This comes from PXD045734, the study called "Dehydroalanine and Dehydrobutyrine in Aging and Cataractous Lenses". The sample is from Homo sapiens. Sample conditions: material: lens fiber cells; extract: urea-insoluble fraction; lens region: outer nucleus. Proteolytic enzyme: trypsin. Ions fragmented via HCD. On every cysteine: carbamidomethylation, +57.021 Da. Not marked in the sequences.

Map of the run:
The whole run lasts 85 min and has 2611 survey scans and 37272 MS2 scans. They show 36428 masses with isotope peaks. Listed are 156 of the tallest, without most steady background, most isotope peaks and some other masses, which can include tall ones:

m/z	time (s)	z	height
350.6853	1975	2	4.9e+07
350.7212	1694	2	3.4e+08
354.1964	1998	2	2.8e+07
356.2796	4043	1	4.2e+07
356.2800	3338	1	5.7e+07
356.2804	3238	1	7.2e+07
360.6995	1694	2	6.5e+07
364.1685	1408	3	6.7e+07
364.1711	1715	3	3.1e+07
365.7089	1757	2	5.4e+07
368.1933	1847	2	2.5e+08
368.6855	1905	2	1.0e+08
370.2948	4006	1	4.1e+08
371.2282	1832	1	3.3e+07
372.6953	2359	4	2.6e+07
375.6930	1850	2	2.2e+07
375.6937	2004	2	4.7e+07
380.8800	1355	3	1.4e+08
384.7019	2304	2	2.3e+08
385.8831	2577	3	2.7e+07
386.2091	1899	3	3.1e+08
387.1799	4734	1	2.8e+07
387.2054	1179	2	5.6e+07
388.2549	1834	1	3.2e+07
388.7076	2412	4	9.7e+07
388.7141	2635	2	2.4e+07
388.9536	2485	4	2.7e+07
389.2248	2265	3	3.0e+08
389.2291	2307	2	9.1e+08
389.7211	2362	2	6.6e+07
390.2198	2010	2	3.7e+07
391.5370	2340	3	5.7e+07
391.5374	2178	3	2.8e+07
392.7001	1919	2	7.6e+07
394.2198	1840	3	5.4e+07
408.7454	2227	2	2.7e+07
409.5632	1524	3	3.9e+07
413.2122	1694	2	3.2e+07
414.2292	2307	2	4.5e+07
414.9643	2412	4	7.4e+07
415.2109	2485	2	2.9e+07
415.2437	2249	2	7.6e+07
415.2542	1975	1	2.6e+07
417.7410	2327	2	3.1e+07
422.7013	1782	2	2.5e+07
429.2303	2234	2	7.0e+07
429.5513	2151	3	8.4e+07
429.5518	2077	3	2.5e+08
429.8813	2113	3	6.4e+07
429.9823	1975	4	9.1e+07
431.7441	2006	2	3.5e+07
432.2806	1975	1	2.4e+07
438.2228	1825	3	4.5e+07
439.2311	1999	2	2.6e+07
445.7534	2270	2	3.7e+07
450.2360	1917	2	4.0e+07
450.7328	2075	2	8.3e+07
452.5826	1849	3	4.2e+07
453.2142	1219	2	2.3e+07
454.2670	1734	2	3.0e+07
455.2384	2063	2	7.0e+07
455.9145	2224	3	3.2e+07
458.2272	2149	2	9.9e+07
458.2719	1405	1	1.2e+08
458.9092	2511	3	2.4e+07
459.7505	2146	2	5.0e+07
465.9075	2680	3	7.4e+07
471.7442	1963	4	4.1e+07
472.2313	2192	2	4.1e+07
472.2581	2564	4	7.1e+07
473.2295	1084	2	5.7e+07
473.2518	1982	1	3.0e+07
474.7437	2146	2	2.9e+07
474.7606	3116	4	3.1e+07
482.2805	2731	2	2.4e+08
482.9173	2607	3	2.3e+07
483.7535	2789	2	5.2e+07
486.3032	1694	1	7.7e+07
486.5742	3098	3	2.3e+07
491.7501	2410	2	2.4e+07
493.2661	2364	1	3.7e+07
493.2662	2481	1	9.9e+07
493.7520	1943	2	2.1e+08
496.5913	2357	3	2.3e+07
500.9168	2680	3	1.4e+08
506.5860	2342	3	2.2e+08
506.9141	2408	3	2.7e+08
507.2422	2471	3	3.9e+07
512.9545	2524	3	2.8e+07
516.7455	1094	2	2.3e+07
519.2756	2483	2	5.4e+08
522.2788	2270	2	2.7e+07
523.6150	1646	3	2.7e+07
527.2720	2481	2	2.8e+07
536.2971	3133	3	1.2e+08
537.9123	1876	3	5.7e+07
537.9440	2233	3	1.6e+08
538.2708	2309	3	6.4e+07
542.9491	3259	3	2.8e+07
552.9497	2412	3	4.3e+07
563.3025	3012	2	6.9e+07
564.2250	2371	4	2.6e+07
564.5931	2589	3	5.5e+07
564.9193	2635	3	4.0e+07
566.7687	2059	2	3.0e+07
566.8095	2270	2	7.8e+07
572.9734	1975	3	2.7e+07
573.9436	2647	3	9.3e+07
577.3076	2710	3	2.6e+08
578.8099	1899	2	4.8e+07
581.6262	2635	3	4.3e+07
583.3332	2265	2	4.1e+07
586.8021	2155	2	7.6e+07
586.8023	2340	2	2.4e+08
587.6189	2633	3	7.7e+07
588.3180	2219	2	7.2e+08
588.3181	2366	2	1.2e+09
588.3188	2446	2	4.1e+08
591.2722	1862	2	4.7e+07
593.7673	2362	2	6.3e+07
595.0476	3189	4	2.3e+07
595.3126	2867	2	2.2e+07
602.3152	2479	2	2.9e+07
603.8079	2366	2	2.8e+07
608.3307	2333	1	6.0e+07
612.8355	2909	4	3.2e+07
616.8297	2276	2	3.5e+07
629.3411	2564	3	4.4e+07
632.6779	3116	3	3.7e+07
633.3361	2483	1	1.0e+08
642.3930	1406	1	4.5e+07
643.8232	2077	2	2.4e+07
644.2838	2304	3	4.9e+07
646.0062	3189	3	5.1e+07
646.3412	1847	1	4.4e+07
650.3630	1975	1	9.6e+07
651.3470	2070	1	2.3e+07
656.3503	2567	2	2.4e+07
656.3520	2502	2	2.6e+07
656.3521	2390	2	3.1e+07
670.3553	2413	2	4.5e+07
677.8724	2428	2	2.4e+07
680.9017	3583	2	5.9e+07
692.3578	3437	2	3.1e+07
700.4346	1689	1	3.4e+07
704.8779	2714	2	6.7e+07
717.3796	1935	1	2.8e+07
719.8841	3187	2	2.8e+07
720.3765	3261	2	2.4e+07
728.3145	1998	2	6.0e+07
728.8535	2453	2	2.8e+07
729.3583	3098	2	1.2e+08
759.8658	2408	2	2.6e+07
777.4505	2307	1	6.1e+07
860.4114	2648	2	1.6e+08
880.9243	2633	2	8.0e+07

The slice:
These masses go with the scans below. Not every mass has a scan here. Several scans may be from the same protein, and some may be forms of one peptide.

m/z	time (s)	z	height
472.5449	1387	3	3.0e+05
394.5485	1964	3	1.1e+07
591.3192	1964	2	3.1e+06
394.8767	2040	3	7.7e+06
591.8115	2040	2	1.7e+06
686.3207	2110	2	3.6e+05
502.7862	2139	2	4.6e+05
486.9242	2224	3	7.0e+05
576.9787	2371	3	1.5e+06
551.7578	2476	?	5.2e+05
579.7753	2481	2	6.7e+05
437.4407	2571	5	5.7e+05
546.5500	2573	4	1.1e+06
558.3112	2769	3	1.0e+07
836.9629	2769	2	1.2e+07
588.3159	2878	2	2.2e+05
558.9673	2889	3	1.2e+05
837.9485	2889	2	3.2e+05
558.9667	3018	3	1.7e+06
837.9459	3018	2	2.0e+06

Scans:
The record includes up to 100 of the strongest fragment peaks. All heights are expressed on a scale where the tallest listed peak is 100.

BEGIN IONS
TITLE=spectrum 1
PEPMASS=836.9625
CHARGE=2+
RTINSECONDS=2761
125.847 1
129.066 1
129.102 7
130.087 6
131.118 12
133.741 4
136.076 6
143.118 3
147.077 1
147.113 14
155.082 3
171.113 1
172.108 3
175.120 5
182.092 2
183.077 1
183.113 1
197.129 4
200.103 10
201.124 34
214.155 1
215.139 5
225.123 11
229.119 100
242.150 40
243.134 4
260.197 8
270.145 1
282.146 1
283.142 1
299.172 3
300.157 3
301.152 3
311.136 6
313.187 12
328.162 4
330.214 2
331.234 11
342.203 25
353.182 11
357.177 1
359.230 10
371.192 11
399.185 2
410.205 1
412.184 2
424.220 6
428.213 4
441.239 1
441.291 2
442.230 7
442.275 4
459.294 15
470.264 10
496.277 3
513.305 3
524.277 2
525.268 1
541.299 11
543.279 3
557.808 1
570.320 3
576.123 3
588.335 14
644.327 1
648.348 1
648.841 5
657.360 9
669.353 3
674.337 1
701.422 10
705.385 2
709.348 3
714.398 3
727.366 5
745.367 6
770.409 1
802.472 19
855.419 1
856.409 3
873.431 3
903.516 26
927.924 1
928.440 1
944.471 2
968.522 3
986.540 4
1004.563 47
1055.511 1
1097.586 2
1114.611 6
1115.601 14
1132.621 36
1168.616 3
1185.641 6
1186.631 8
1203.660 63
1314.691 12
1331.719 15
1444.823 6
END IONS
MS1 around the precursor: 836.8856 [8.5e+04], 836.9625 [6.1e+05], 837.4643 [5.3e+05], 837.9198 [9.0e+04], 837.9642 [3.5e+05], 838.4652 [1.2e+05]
Peaks accounted for:
mz,ion
147.113,y1 +K
260.197,y2 +I
331.234,y3 +A
459.294,y4 +Q
588.335,y5 +E
701.422,y6 +L
802.472,y7 +T
903.516,y8 +T
1004.563,y9 +T
1132.621,y10 +Q
1203.660,y11 +A
1331.719,y12 +Q
229.119,b2 +VE
342.203,b3 +L
470.264,b4 +Q
541.299,b5 +A
669.353,b6 +Q
770.409,b7 +T
129.102,y1-H2O
130.087,y1-NH3
570.320,y5-H2O
1114.611,y10-H2O
1115.601,y10-NH3
557.808,y10-H2O 2+
1185.641,y11-H2O
1186.631,y11-NH3
1314.691,y12-NH3
657.360,y12-H2O 2+
714.398,y13-NH3 2+
524.277,b5-NH3
201.124,a2
513.305,a5
172.108,internal QA-CO
197.129,internal TL-H2O
200.103,internal QA
214.155,internal LQ-CO
215.139,internal TL
225.123,internal EL-H2O
242.150,internal LQ
243.134,internal EL
283.142,internal AQT-H2O
301.152,internal AQT
313.187,internal LQA
328.162,internal QAQ
353.182,internal ELQ-H2O
371.192,internal ELQ
442.230,internal ELQA
Peptide call: VELQAQTTTLEQAIK
Certainty: confident
From: Filensin (BFSP1, Q12934)

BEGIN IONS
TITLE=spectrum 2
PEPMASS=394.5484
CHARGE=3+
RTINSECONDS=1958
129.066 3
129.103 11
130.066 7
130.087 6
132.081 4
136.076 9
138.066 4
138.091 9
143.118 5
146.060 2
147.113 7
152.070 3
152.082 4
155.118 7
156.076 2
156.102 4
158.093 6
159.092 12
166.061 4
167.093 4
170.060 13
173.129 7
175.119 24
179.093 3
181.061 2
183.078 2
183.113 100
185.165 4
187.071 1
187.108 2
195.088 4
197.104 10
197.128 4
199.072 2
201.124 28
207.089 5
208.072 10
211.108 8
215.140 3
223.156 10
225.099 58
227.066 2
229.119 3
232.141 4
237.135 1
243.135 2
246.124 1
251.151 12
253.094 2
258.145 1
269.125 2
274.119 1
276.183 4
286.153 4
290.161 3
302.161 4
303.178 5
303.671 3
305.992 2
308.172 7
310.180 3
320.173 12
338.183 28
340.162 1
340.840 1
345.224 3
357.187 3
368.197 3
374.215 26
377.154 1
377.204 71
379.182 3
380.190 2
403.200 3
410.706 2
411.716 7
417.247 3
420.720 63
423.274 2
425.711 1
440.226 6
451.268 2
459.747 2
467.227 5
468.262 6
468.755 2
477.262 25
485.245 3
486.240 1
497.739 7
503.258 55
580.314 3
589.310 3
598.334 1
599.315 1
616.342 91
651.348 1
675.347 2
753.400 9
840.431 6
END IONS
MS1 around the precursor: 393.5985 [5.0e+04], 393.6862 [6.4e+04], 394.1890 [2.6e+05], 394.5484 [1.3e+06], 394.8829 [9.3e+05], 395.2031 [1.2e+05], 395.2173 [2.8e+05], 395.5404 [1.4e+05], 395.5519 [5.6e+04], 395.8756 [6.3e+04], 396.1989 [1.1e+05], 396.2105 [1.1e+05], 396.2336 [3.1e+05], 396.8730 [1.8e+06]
Peaks accounted for:
mz,ion
175.119,y1 +R
303.178,y2 +Q
374.215,y3 +A
503.258,y4 +Q[Deamidated]
616.342,y5 +L
753.400,y6 +H
377.204,y6 2+
840.431,y7 +S
420.720,y7 2+
477.262,y8 2+ +L
229.119,b2 +EV
158.093,y1-NH3
286.153,y2-NH3
357.187,y3-NH3
485.245,y4-H2O
599.315,y5-NH3
411.716,y7-H2O 2+
468.262,y8-H2O 2+
211.108,b2-H2O
201.124,a2
197.104,internal SH-CO
207.089,internal SH-H2O
215.140,internal LQ[Deamidated]-CO
223.156,internal HL-CO
225.099,internal SH
243.135,internal LQ[Deamidated]
251.151,internal HL
320.173,internal LSH-H2O
338.183,internal LSH
451.268,internal LSHL
467.227,internal SHLQ[Deamidated]
Peptide call: EVLSHLQ[Deamidated]AQR
Certainty: confident
From: Filensin (BFSP1, Q12934)

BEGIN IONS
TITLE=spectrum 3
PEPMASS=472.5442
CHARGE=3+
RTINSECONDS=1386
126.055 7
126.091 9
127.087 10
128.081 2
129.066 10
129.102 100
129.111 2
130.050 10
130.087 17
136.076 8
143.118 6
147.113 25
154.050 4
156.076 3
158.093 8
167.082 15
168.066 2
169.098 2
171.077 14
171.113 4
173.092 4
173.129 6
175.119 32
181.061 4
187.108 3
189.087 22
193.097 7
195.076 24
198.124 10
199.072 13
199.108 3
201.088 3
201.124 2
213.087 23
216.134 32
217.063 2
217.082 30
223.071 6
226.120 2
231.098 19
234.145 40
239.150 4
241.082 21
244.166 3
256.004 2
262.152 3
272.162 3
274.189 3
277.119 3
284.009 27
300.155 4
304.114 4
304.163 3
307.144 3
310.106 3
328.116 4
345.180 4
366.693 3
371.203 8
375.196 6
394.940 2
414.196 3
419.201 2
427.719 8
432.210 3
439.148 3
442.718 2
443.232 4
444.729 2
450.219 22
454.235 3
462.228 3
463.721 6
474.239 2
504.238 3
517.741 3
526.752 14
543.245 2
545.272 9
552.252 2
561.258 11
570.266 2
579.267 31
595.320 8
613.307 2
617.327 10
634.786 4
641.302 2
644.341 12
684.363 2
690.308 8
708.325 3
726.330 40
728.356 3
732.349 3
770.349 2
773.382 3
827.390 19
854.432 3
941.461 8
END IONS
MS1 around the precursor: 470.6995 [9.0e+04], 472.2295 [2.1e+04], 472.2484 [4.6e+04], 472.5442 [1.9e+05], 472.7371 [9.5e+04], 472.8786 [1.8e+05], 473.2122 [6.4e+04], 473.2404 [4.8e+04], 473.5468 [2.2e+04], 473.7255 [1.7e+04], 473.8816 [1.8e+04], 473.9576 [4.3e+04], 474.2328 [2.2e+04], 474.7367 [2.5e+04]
Peaks accounted for:
mz,ion
147.113,y1 +K
234.145,y2 +S
450.219,y4 +SE
579.267,y5 +E
726.330,y6 +F
854.432,y7 +K
427.719,y7 2+
941.461,y8 +S
129.102,y1-H2O
130.087,y1-NH3
216.134,y2-H2O
345.180,y3-H2O
173.092,y3-H2O 2+
432.210,y4-H2O
561.258,y5-H2O
708.325,y6-H2O
419.201,y7-NH3 2+
462.228,y8-H2O 2+
526.752,y9-H2O 2+
570.266,y10-H2O 2+
634.786,y11-H2O 2+
241.082,b2-H2O
328.116,b3-H2O
231.098,a2
304.114,internal SES
Peptide call: EESESKFESESK
Certainty: confident
From: Filensin (BFSP1, Q12934)

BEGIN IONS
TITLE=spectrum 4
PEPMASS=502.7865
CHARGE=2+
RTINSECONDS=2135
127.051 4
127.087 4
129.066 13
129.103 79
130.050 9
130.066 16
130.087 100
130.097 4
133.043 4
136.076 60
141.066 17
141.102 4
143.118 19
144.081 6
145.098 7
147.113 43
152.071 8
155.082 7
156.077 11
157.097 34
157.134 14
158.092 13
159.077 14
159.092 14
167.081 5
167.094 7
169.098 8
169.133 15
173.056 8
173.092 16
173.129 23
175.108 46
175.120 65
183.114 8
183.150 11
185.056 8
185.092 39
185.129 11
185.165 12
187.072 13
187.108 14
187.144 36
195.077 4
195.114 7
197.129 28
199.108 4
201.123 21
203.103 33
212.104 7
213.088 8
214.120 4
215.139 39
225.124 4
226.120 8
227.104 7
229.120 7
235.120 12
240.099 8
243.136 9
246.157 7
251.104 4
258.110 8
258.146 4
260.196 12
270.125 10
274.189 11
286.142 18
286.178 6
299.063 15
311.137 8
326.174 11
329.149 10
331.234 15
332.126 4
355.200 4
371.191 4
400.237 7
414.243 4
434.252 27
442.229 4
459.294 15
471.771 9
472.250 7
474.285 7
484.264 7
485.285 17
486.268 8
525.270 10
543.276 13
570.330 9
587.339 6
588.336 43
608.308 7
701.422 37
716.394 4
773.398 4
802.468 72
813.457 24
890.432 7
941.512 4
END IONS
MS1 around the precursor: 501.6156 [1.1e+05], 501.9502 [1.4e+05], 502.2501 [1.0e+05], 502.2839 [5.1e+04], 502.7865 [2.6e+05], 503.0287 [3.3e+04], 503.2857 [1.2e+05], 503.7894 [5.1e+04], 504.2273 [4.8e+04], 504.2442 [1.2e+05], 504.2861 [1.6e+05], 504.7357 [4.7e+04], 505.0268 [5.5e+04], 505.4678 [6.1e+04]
Compared with scan 1, this peptide measures about 668.35 Da lighter. Shared peaks include that scan's y1, y2, y3, y4, y5, y6 and y7.
Peaks accounted for:
mz,ion
147.113,y1 +K
260.196,y2 +I
331.234,y3 +A
459.294,y4 +Q
588.336,y5 +E
701.422,y6 +L
802.468,y7 +T
203.103,b2 +TT
129.103,y1-H2O
130.087,y1-NH3
570.330,y5-H2O
185.092,b2-H2O
286.142,b3-H2O
175.108,a2
371.191,internal LEQ
442.229,internal LEQA
Peptide call: TTTLEQAIK
Certainty: confident
From: Filensin (BFSP1, Q12934)

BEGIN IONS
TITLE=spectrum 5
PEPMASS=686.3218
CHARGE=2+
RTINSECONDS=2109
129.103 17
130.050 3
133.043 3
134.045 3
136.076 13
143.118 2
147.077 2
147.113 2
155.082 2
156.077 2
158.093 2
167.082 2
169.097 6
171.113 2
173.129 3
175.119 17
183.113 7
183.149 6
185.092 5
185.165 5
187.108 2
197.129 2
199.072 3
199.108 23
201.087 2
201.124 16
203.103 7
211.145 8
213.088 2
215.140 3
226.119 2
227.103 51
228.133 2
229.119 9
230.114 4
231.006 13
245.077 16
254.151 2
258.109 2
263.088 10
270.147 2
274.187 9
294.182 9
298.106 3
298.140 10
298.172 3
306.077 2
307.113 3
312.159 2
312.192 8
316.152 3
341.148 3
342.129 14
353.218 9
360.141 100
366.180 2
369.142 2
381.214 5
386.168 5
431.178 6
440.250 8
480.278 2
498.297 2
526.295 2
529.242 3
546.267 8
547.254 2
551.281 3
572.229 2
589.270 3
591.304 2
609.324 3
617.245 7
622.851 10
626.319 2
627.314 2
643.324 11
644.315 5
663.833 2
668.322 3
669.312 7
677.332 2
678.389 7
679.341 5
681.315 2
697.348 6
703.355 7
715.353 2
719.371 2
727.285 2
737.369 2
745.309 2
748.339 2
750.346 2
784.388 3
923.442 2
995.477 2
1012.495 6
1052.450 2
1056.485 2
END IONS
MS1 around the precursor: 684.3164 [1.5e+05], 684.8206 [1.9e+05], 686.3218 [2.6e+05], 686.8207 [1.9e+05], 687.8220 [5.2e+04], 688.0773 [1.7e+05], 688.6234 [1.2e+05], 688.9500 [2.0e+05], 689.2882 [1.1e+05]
Peaks accounted for:
mz,ion
134.045,y1 +D
263.088,y2 +E
360.141,y3 +P
431.178,y4 +A
617.245,y6 +EG
745.309,y7 +Q
1056.485,y10 +PLT
229.119,b2 +EV
316.152,b3 +S
526.295,b5 +PL
1012.495,b10
245.077,y2-H2O
342.129,y3-H2O
727.285,y7-H2O
298.140,b3-H2O
609.324,b6-H2O
923.442,b9-H2O
995.477,b10-NH3
201.124,a2
498.297,a5
226.119,internal GAP
258.109,internal EGA
294.182,internal PLT-H2O
312.192,internal PLT
386.168,internal QEGA
440.250,internal PLTQ
626.319,internal PLTQEG
Peptide call: EVSPLTQEGAPED
Certainty: confident
From: Filensin (BFSP1, Q12934)

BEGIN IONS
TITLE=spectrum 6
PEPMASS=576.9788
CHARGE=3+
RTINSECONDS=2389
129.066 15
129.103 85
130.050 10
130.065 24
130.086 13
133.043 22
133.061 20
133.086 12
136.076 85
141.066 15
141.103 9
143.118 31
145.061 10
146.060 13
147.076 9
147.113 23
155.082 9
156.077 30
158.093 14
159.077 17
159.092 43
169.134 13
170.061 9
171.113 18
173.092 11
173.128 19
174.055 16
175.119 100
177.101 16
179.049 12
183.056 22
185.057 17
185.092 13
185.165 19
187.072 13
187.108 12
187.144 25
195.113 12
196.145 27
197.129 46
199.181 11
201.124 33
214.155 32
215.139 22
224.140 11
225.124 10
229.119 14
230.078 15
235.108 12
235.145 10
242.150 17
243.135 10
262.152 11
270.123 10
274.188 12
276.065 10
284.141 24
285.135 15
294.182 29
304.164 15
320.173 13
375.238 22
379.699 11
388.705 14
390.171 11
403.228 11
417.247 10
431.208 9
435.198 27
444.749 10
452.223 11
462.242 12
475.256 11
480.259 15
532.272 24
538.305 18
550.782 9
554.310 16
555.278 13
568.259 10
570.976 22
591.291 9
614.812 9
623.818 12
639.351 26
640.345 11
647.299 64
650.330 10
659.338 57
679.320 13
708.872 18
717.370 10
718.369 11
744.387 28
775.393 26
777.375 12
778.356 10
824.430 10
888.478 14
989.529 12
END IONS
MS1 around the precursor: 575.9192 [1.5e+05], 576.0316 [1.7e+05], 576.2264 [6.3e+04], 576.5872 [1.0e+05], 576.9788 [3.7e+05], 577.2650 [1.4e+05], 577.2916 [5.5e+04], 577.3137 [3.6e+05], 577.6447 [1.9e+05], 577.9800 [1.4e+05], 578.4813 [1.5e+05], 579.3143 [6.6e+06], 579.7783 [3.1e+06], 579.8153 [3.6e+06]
Peaks accounted for:
mz,ion
175.119,y1 +R
403.228,y3 +LD
532.272,y4 +E
647.299,y5 +N[Deamidated]
775.393,y6 +K
888.478,y7 +L
444.749,y7 2+
989.529,y8 +T
623.818,y10 2+ +Q[Deamidated]Q
659.338,y11 2+ +A
708.872,y12 2+ +V
744.387,y13 2+ +A
242.150,b2 +QL
158.093,y1-NH3
550.782,y9-NH3 2+
614.812,y10-H2O 2+
650.330,y11-H2O 2+
224.140,b2-H2O
225.124,b2-NH3
214.155,a2
570.976,parent-H2O 3+
Peptide call: QLAVAQ[Deamidated]QTLKN[Deamidated]ELDR
Certainty: tentative
Alternatives: QLAVAQQ[Deamidated]TLKN[Deamidated]ELDR - doubtful
The peaks do not settle the modification site.
From: Filensin (BFSP1, Q12934)

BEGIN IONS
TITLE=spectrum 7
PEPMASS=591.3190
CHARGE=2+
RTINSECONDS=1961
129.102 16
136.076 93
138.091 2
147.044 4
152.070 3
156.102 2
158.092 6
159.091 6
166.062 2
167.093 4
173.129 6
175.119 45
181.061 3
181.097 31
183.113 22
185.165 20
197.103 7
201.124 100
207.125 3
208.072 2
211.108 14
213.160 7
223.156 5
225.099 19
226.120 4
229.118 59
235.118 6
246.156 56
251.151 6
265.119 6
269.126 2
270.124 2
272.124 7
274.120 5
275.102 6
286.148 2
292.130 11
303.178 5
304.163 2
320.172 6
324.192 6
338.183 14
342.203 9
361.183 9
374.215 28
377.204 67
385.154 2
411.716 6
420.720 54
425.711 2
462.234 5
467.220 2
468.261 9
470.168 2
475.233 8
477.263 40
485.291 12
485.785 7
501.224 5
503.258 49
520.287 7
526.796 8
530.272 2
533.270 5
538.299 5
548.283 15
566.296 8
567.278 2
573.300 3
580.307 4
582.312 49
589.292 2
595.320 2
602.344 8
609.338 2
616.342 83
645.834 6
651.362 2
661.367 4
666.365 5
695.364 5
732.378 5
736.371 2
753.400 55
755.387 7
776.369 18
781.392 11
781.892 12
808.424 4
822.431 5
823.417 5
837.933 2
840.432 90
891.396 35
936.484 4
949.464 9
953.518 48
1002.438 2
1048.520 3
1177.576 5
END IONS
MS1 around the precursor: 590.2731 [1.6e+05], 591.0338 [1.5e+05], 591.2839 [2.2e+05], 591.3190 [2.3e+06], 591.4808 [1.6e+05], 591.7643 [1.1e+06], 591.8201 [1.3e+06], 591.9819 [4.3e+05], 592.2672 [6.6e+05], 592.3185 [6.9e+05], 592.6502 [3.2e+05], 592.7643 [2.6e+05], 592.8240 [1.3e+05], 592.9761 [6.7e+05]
The same neutral mass as scan 2, at another charge and at about the same time. The peaks in common include that scan's y3, y4, y5, y6, y6 2+, y7, y7 2+ and y8 2+.
Peaks accounted for:
mz,ion
175.119,y1 +R
303.178,y2 +Q
374.215,y3 +A
503.258,y4 +Q[Deamidated]
616.342,y5 +L
753.400,y6 +H
377.204,y6 2+
840.432,y7 +S
420.720,y7 2+
953.518,y8 +L
477.263,y8 2+
526.796,y9 2+ +V
229.118,b2 +EV
342.203,b3 +L
566.296,b5 +SH
808.424,b7 +LQ[Deamidated]
158.092,y1-NH3
286.148,y2-NH3
736.371,y6-NH3
411.716,y7-H2O 2+
936.484,y8-NH3
468.261,y8-H2O 2+
211.108,b2-H2O
324.192,b3-H2O
548.283,b5-H2O
661.367,b6-H2O
201.124,a2
538.299,a5
582.312,parent-H2O 2+
185.165,internal VL-CO
197.103,internal SH-CO
213.160,internal VL
223.156,internal HL-CO
225.099,internal SH
251.151,internal HL
320.172,internal LSH-H2O
338.183,internal LSH
Peptide call: EVLSHLQ[Deamidated]AQR
Certainty: confident
From: Filensin (BFSP1, Q12934)

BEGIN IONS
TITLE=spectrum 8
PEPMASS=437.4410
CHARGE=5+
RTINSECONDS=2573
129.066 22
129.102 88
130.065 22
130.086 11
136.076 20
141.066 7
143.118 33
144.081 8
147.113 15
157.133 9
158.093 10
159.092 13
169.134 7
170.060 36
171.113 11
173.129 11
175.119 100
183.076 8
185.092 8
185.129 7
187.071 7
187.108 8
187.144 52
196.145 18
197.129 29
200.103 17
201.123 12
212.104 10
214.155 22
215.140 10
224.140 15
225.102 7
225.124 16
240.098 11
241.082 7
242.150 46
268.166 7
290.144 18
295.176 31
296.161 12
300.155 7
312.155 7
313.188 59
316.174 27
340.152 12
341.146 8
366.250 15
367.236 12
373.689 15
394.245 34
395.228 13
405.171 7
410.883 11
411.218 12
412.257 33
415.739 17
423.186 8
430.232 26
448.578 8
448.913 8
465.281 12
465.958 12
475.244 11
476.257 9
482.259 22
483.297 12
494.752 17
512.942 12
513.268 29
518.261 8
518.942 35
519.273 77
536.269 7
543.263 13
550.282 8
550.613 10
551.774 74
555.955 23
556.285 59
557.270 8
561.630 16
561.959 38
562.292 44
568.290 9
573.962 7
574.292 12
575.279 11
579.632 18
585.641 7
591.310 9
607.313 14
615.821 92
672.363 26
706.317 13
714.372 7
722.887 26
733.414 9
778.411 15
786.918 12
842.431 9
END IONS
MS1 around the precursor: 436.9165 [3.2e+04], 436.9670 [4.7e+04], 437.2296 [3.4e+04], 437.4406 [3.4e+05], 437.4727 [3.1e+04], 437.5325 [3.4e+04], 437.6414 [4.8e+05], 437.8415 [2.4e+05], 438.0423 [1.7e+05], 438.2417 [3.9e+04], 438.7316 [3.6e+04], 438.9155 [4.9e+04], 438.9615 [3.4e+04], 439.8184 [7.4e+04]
Peaks accounted for:
mz,ion
175.119,y1 +R
475.244,y3 +YH
316.174,y4 2+ +R
373.689,y5 2+ +D
430.232,y6 2+ +L
494.752,y7 2+ +E
551.774,y8 2+ +N
615.821,y9 2+ +K
410.883,y9 3+
672.363,y10 2+ +L
448.578,y10 3+
722.887,y11 2+ +T
482.259,y11 3+
786.918,y12 2+ +Q
591.310,y14 3+ +AQ
242.150,b2 +QL
313.188,b3 +A
412.257,b4 +V
483.297,b5 +A
158.093,y1-NH3
842.431,y6-NH3
543.263,y8-NH3 2+
607.313,y9-NH3 2+
714.372,y11-NH3 2+
778.411,y12-NH3 2+
224.140,b2-H2O
225.124,b2-NH3
295.176,b3-H2O
296.161,b3-NH3
394.245,b4-H2O
395.228,b4-NH3
465.281,b5-H2O
214.155,a2
143.118,internal AV-CO
157.133,internal LA-CO
171.113,internal AV
185.129,internal LA
187.144,internal TL-CO
197.129,internal TL-H2O
200.103,internal AQ
215.140,internal TL
136.076,Imm-Y
411.218,y9 3+ 13C
448.913,y10 3+ 13C
Peptide call: QLAVAQQTLKNELDRYHR
Certainty: confident
From: Filensin (BFSP1, Q12934)

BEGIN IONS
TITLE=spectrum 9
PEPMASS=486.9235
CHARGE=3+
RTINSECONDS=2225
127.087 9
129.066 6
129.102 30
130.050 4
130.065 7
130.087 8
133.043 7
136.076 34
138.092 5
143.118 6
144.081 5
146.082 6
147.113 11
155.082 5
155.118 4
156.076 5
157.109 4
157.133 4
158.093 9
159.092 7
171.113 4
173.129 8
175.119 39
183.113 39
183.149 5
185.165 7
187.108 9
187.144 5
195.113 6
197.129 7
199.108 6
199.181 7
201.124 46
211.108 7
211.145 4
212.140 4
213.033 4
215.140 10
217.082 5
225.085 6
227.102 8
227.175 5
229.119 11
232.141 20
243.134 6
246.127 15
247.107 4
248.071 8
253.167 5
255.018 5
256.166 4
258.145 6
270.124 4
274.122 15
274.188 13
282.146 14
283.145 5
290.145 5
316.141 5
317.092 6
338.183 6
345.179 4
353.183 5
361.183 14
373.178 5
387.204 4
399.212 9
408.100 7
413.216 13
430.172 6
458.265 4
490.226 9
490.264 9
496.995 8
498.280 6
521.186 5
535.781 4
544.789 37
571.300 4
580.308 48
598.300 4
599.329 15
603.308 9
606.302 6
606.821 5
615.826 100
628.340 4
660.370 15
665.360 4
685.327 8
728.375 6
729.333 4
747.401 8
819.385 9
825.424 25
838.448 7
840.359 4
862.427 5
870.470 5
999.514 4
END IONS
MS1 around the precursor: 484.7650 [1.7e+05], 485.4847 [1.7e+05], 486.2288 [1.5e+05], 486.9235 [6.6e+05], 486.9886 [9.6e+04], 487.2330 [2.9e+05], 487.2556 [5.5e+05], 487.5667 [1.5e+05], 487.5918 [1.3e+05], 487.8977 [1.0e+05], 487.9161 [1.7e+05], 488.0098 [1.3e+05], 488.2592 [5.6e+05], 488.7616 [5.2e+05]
Peaks accounted for:
mz,ion
175.119,y1 +R
232.141,y2 +G
361.183,y3 +E
490.226,y4 +E
603.308,y5 +L
819.385,y7 +SQ[Deamidated]
544.789,y9 2+ +LR
580.308,y10 2+ +A
615.826,y11 2+ +A
665.360,y12 2+ +V
229.119,b2 +EV
157.109,y1-H2O
158.093,y1-NH3
535.781,y9-H2O 2+
571.300,y10-H2O 2+
606.821,y11-H2O 2+
211.108,b2-H2O
282.146,b3-H2O
353.183,b4-H2O
838.448,b8-H2O
201.124,a2
256.166,internal AAL
Peptide call: EVAALRSQ[Deamidated]LEEGR
Certainty: confident
From: Filensin (BFSP1, Q12934)

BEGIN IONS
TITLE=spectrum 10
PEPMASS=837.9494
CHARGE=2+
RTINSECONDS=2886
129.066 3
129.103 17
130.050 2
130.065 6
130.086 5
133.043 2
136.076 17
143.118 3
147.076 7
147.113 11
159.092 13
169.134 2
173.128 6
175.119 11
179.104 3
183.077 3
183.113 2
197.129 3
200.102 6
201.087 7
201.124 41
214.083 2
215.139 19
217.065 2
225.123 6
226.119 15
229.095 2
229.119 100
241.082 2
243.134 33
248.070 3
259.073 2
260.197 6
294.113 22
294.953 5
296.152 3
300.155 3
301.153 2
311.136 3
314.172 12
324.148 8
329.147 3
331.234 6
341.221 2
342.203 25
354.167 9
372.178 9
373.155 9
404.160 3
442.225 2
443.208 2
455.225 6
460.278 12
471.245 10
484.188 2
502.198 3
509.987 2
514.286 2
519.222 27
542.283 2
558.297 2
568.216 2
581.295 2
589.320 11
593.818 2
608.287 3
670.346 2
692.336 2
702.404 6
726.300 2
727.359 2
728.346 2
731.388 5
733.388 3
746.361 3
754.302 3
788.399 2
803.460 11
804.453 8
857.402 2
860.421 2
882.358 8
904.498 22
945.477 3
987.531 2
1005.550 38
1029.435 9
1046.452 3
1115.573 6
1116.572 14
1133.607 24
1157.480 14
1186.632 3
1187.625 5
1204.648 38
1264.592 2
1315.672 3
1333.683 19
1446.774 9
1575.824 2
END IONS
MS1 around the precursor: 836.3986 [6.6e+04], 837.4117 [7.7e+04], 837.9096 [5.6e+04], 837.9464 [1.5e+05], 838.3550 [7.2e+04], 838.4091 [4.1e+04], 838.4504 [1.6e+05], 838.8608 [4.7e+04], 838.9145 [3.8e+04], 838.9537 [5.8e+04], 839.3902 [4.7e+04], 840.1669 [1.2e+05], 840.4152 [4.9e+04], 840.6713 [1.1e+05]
Relative to scan 1, the neutral mass is about 1.97 Da heavier. The peaks in common include that scan's b2, b3, y1, y2 and y3. Moved by the same mass: that scan's y12 to 1333.683.
Peaks accounted for:
mz,ion
147.113,y1 +K
260.197,y2 +I
331.234,y3 +A
460.278,y4 +Q[Deamidated]
589.320,y5 +E
702.404,y6 +L
803.460,y7 +T
904.498,y8 +T
1005.550,y9 +T
1133.607,y10 +Q
1204.648,y11 +A
1333.683,y12 +Q[Deamidated]
1446.774,y13 +L
1575.824,y14 +E
229.119,b2 +VE
342.203,b3 +L
471.245,b4 +Q[Deamidated]
542.283,b5 +A
670.346,b6 +Q
129.103,y1-H2O
130.086,y1-NH3
987.531,y9-H2O
1116.572,y10-NH3
558.297,y10-H2O 2+
1186.632,y11-H2O
1187.625,y11-NH3
593.818,y11-H2O 2+
1315.672,y12-H2O
201.124,a2
514.286,a5
197.129,internal TL-H2O
200.102,internal AQ
201.087,internal Q[Deamidated]A
215.139,internal TL
225.123,internal EL-H2O
243.134,internal EL
301.153,internal AQT
314.172,internal LQ[Deamidated]A
329.147,internal Q[Deamidated]AQ
354.167,internal ELQ[Deamidated]-H2O
372.178,internal ELQ[Deamidated]
Peptide call: VELQ[Deamidated]AQTTTLEQ[Deamidated]AIK
Certainty: confident
From: Filensin (BFSP1, Q12934)

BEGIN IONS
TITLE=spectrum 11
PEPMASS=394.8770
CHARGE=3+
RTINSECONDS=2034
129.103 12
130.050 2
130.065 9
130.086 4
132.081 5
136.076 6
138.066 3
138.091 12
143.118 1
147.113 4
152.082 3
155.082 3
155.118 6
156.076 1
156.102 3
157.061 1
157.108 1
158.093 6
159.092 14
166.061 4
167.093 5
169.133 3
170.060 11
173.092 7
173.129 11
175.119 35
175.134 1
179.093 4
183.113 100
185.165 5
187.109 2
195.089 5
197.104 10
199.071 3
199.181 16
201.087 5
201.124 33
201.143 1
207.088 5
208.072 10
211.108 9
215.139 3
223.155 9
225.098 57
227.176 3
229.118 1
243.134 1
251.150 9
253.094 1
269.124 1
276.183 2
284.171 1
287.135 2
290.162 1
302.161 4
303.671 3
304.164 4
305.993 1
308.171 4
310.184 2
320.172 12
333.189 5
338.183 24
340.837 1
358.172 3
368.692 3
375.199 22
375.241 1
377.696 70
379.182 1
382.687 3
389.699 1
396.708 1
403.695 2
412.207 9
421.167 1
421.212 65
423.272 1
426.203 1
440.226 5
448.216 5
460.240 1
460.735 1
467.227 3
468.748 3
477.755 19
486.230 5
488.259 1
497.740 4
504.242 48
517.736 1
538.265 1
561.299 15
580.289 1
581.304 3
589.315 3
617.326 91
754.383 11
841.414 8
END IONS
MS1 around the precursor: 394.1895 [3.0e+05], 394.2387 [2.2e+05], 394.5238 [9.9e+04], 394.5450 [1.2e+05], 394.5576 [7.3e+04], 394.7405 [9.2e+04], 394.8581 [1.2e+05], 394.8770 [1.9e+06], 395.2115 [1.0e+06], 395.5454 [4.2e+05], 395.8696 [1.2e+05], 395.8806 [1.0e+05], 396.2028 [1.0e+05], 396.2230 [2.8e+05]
Against scan 7, this peptide measures about 0.99 Da heavier. The peaks in common include scan 7's b2 and y1. Shifted by that mass: scan 7's y2 to 304.164, y3 to 375.199, y4 to 504.242, y5 to 617.326, y6 to 754.383.
Peaks accounted for:
mz,ion
175.119,y1 +R
304.164,y2 +Q[Deamidated]
375.199,y3 +A
504.242,y4 +Q[Deamidated]
617.326,y5 +L
754.383,y6 +H
377.696,y6 2+
841.414,y7 +S
421.212,y7 2+
477.755,y8 2+ +L
229.118,b2 +EV
157.108,y1-H2O
158.093,y1-NH3
287.135,y2-NH3
358.172,y3-NH3
486.230,y4-H2O
412.207,y7-H2O 2+
468.748,y8-H2O 2+
211.108,b2-H2O
201.124,a2
173.092,internal Q[Deamidated]A-CO
197.104,internal SH-CO
201.087,internal Q[Deamidated]A
207.088,internal SH-H2O
215.139,internal LQ[Deamidated]-CO
223.155,internal HL-CO
225.098,internal SH
243.134,internal LQ[Deamidated]
251.150,internal HL
320.172,internal LSH-H2O
338.183,internal LSH
467.227,internal SHLQ[Deamidated]
Peptide call: EVLSHLQ[Deamidated]AQ[Deamidated]R
Certainty: confident
From: Filensin (BFSP1, Q12934)

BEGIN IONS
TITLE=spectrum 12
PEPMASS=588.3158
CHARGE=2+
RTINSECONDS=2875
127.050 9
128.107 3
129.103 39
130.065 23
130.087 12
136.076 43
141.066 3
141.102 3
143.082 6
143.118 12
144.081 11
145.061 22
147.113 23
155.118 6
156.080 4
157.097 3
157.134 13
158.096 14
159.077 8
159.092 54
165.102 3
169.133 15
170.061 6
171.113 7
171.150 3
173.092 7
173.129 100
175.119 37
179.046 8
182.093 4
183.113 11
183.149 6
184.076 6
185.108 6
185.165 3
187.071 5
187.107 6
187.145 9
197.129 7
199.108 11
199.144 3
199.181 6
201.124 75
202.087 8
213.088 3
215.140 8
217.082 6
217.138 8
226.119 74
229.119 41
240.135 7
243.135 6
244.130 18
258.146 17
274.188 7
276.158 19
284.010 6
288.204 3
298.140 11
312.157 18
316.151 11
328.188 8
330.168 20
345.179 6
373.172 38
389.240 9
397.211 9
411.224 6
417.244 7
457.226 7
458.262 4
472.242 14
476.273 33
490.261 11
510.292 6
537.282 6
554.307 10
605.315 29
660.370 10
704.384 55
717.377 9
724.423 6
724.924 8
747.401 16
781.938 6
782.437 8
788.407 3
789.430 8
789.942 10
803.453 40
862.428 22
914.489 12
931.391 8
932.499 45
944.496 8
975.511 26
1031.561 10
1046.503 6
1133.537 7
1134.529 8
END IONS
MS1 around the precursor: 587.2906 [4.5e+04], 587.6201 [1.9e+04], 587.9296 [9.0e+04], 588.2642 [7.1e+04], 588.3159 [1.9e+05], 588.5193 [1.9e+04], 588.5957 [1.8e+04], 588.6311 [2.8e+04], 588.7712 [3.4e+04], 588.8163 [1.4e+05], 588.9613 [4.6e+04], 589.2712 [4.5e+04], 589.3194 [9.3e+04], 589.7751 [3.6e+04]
Peaks accounted for:
mz,ion
147.113,y1 +K
276.158,y2 +E
389.240,y3 +I
476.273,y4 +S
605.315,y5 +E
704.384,y6 +V
803.453,y7 +V
932.499,y8 +E
1031.561,y9 +V
145.061,b1 +[Carbamyl]-T
244.130,b2 +V
373.172,b3 +E
472.242,b4 +V
129.103,y1-H2O
130.087,y1-NH3
258.146,y2-H2O
458.262,y4-H2O
914.489,y8-H2O
226.119,b2-H2O
345.179,a3
298.140,internal VES-H2O
312.157,internal ESI-H2O
316.151,internal VES
328.188,internal VEV
330.168,internal ESI
Peptide call: [Carbamyl]-TVEVVESIEK
Certainty: fairly confident
From: Filensin (BFSP1, Q12934)

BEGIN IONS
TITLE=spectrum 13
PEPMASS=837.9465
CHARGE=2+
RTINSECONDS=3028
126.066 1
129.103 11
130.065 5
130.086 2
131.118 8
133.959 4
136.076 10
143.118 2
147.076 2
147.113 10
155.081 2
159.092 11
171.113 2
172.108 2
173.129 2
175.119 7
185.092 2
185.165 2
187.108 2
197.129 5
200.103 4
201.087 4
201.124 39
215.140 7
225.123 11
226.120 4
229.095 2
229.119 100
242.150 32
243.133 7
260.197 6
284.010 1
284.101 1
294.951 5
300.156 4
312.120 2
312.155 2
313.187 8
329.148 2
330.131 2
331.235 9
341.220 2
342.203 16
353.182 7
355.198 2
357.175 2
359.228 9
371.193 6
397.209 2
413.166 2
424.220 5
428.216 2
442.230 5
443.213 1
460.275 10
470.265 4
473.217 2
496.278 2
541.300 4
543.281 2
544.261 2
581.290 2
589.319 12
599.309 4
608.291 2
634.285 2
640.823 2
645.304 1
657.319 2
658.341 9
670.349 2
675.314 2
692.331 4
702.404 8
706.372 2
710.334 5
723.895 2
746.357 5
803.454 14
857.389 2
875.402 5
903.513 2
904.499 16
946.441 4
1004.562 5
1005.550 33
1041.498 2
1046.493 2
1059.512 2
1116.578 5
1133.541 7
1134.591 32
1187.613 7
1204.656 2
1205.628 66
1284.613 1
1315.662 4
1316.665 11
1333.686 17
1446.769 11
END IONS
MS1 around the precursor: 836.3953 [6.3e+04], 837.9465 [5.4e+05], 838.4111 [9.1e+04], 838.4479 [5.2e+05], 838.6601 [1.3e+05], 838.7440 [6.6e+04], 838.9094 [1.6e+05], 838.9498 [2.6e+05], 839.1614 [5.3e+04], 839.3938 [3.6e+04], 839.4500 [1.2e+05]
The same precursor as scan 10, but 2 min later. A modification may sit on another residue here, which would move the fragments between the two sites. Recurring here: scan 10's y4, y5, y6, y7, y8, y9, y12 and y13.
Peaks accounted for:
mz,ion
147.113,y1 +K
260.197,y2 +I
331.235,y3 +A
460.275,y4 +Q[Deamidated]
589.319,y5 +E
702.404,y6 +L
803.454,y7 +T
904.499,y8 +T
1005.550,y9 +T
1134.591,y10 +Q[Deamidated]
1205.628,y11 +A
1333.686,y12 +Q
1446.769,y13 +L
723.895,y13 2+
229.119,b2 +VE
342.203,b3 +L
470.265,b4 +Q
541.300,b5 +A
129.103,y1-H2O
130.086,y1-NH3
1116.578,y10-H2O
1187.613,y11-H2O
1316.665,y12-NH3
658.341,y12-H2O 2+
201.124,a2
172.108,internal QA-CO
197.129,internal TL-H2O
200.103,internal QA
201.087,internal AQ[Deamidated]
215.140,internal TL
225.123,internal EL-H2O
242.150,internal LQ
243.133,internal EL
312.120,internal EQ[Deamidated]A-H2O
313.187,internal LQA
329.148,internal QAQ[Deamidated]
330.131,internal EQ[Deamidated]A
353.182,internal ELQ-H2O
371.193,internal ELQ
442.230,internal ELQA
443.213,internal LEQ[Deamidated]A
Peptide call: VELQAQ[Deamidated]TTTLEQ[Deamidated]AIK
Certainty: confident
From: Filensin (BFSP1, Q12934)

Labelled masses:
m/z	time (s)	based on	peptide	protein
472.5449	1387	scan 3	EESESKFESESK	BFSP1
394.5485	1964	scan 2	EVLSHLQ[Deamidated]AQR	BFSP1
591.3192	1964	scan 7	EVLSHLQ[Deamidated]AQR	BFSP1
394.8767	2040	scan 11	EVLSHLQ[Deamidated]AQ[Deamidated]R	BFSP1
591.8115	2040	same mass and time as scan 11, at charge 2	EVLSHLQ[Deamidated]AQ[Deamidated]R	BFSP1
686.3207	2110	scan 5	EVSPLTQEGAPED	BFSP1
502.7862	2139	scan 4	TTTLEQAIK	BFSP1
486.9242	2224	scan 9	EVAALRSQ[Deamidated]LEEGR	BFSP1
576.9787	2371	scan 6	QLAVAQ[Deamidated]QTLKN[Deamidated]ELDR (site uncertain)	BFSP1
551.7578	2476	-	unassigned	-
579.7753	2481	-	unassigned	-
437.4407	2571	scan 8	QLAVAQQTLKNELDRYHR	BFSP1
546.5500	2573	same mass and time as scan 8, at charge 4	QLAVAQQTLKNELDRYHR	BFSP1
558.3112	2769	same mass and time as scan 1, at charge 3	VELQAQTTTLEQAIK	BFSP1
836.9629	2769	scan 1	VELQAQTTTLEQAIK	BFSP1
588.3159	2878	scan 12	[Carbamyl]-TVEVVESIEK	BFSP1
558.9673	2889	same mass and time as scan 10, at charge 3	VELQ[Deamidated]AQTTTLEQ[Deamidated]AIK	BFSP1
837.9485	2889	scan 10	VELQ[Deamidated]AQTTTLEQ[Deamidated]AIK	BFSP1
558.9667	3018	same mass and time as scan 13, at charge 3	VELQAQ[Deamidated]TTTLEQ[Deamidated]AIK	BFSP1
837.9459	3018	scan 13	VELQAQ[Deamidated]TTTLEQ[Deamidated]AIK	BFSP1

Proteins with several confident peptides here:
- Scans 1, 2, 3, 4, 5, 6, 7, 8, 9, 10, 11, 12 and 13: 9 peptides of Filensin (BFSP1, Q12934). These scans cover residues 217-254, 294-311, 406-430 and 621-630 of its 665 residues.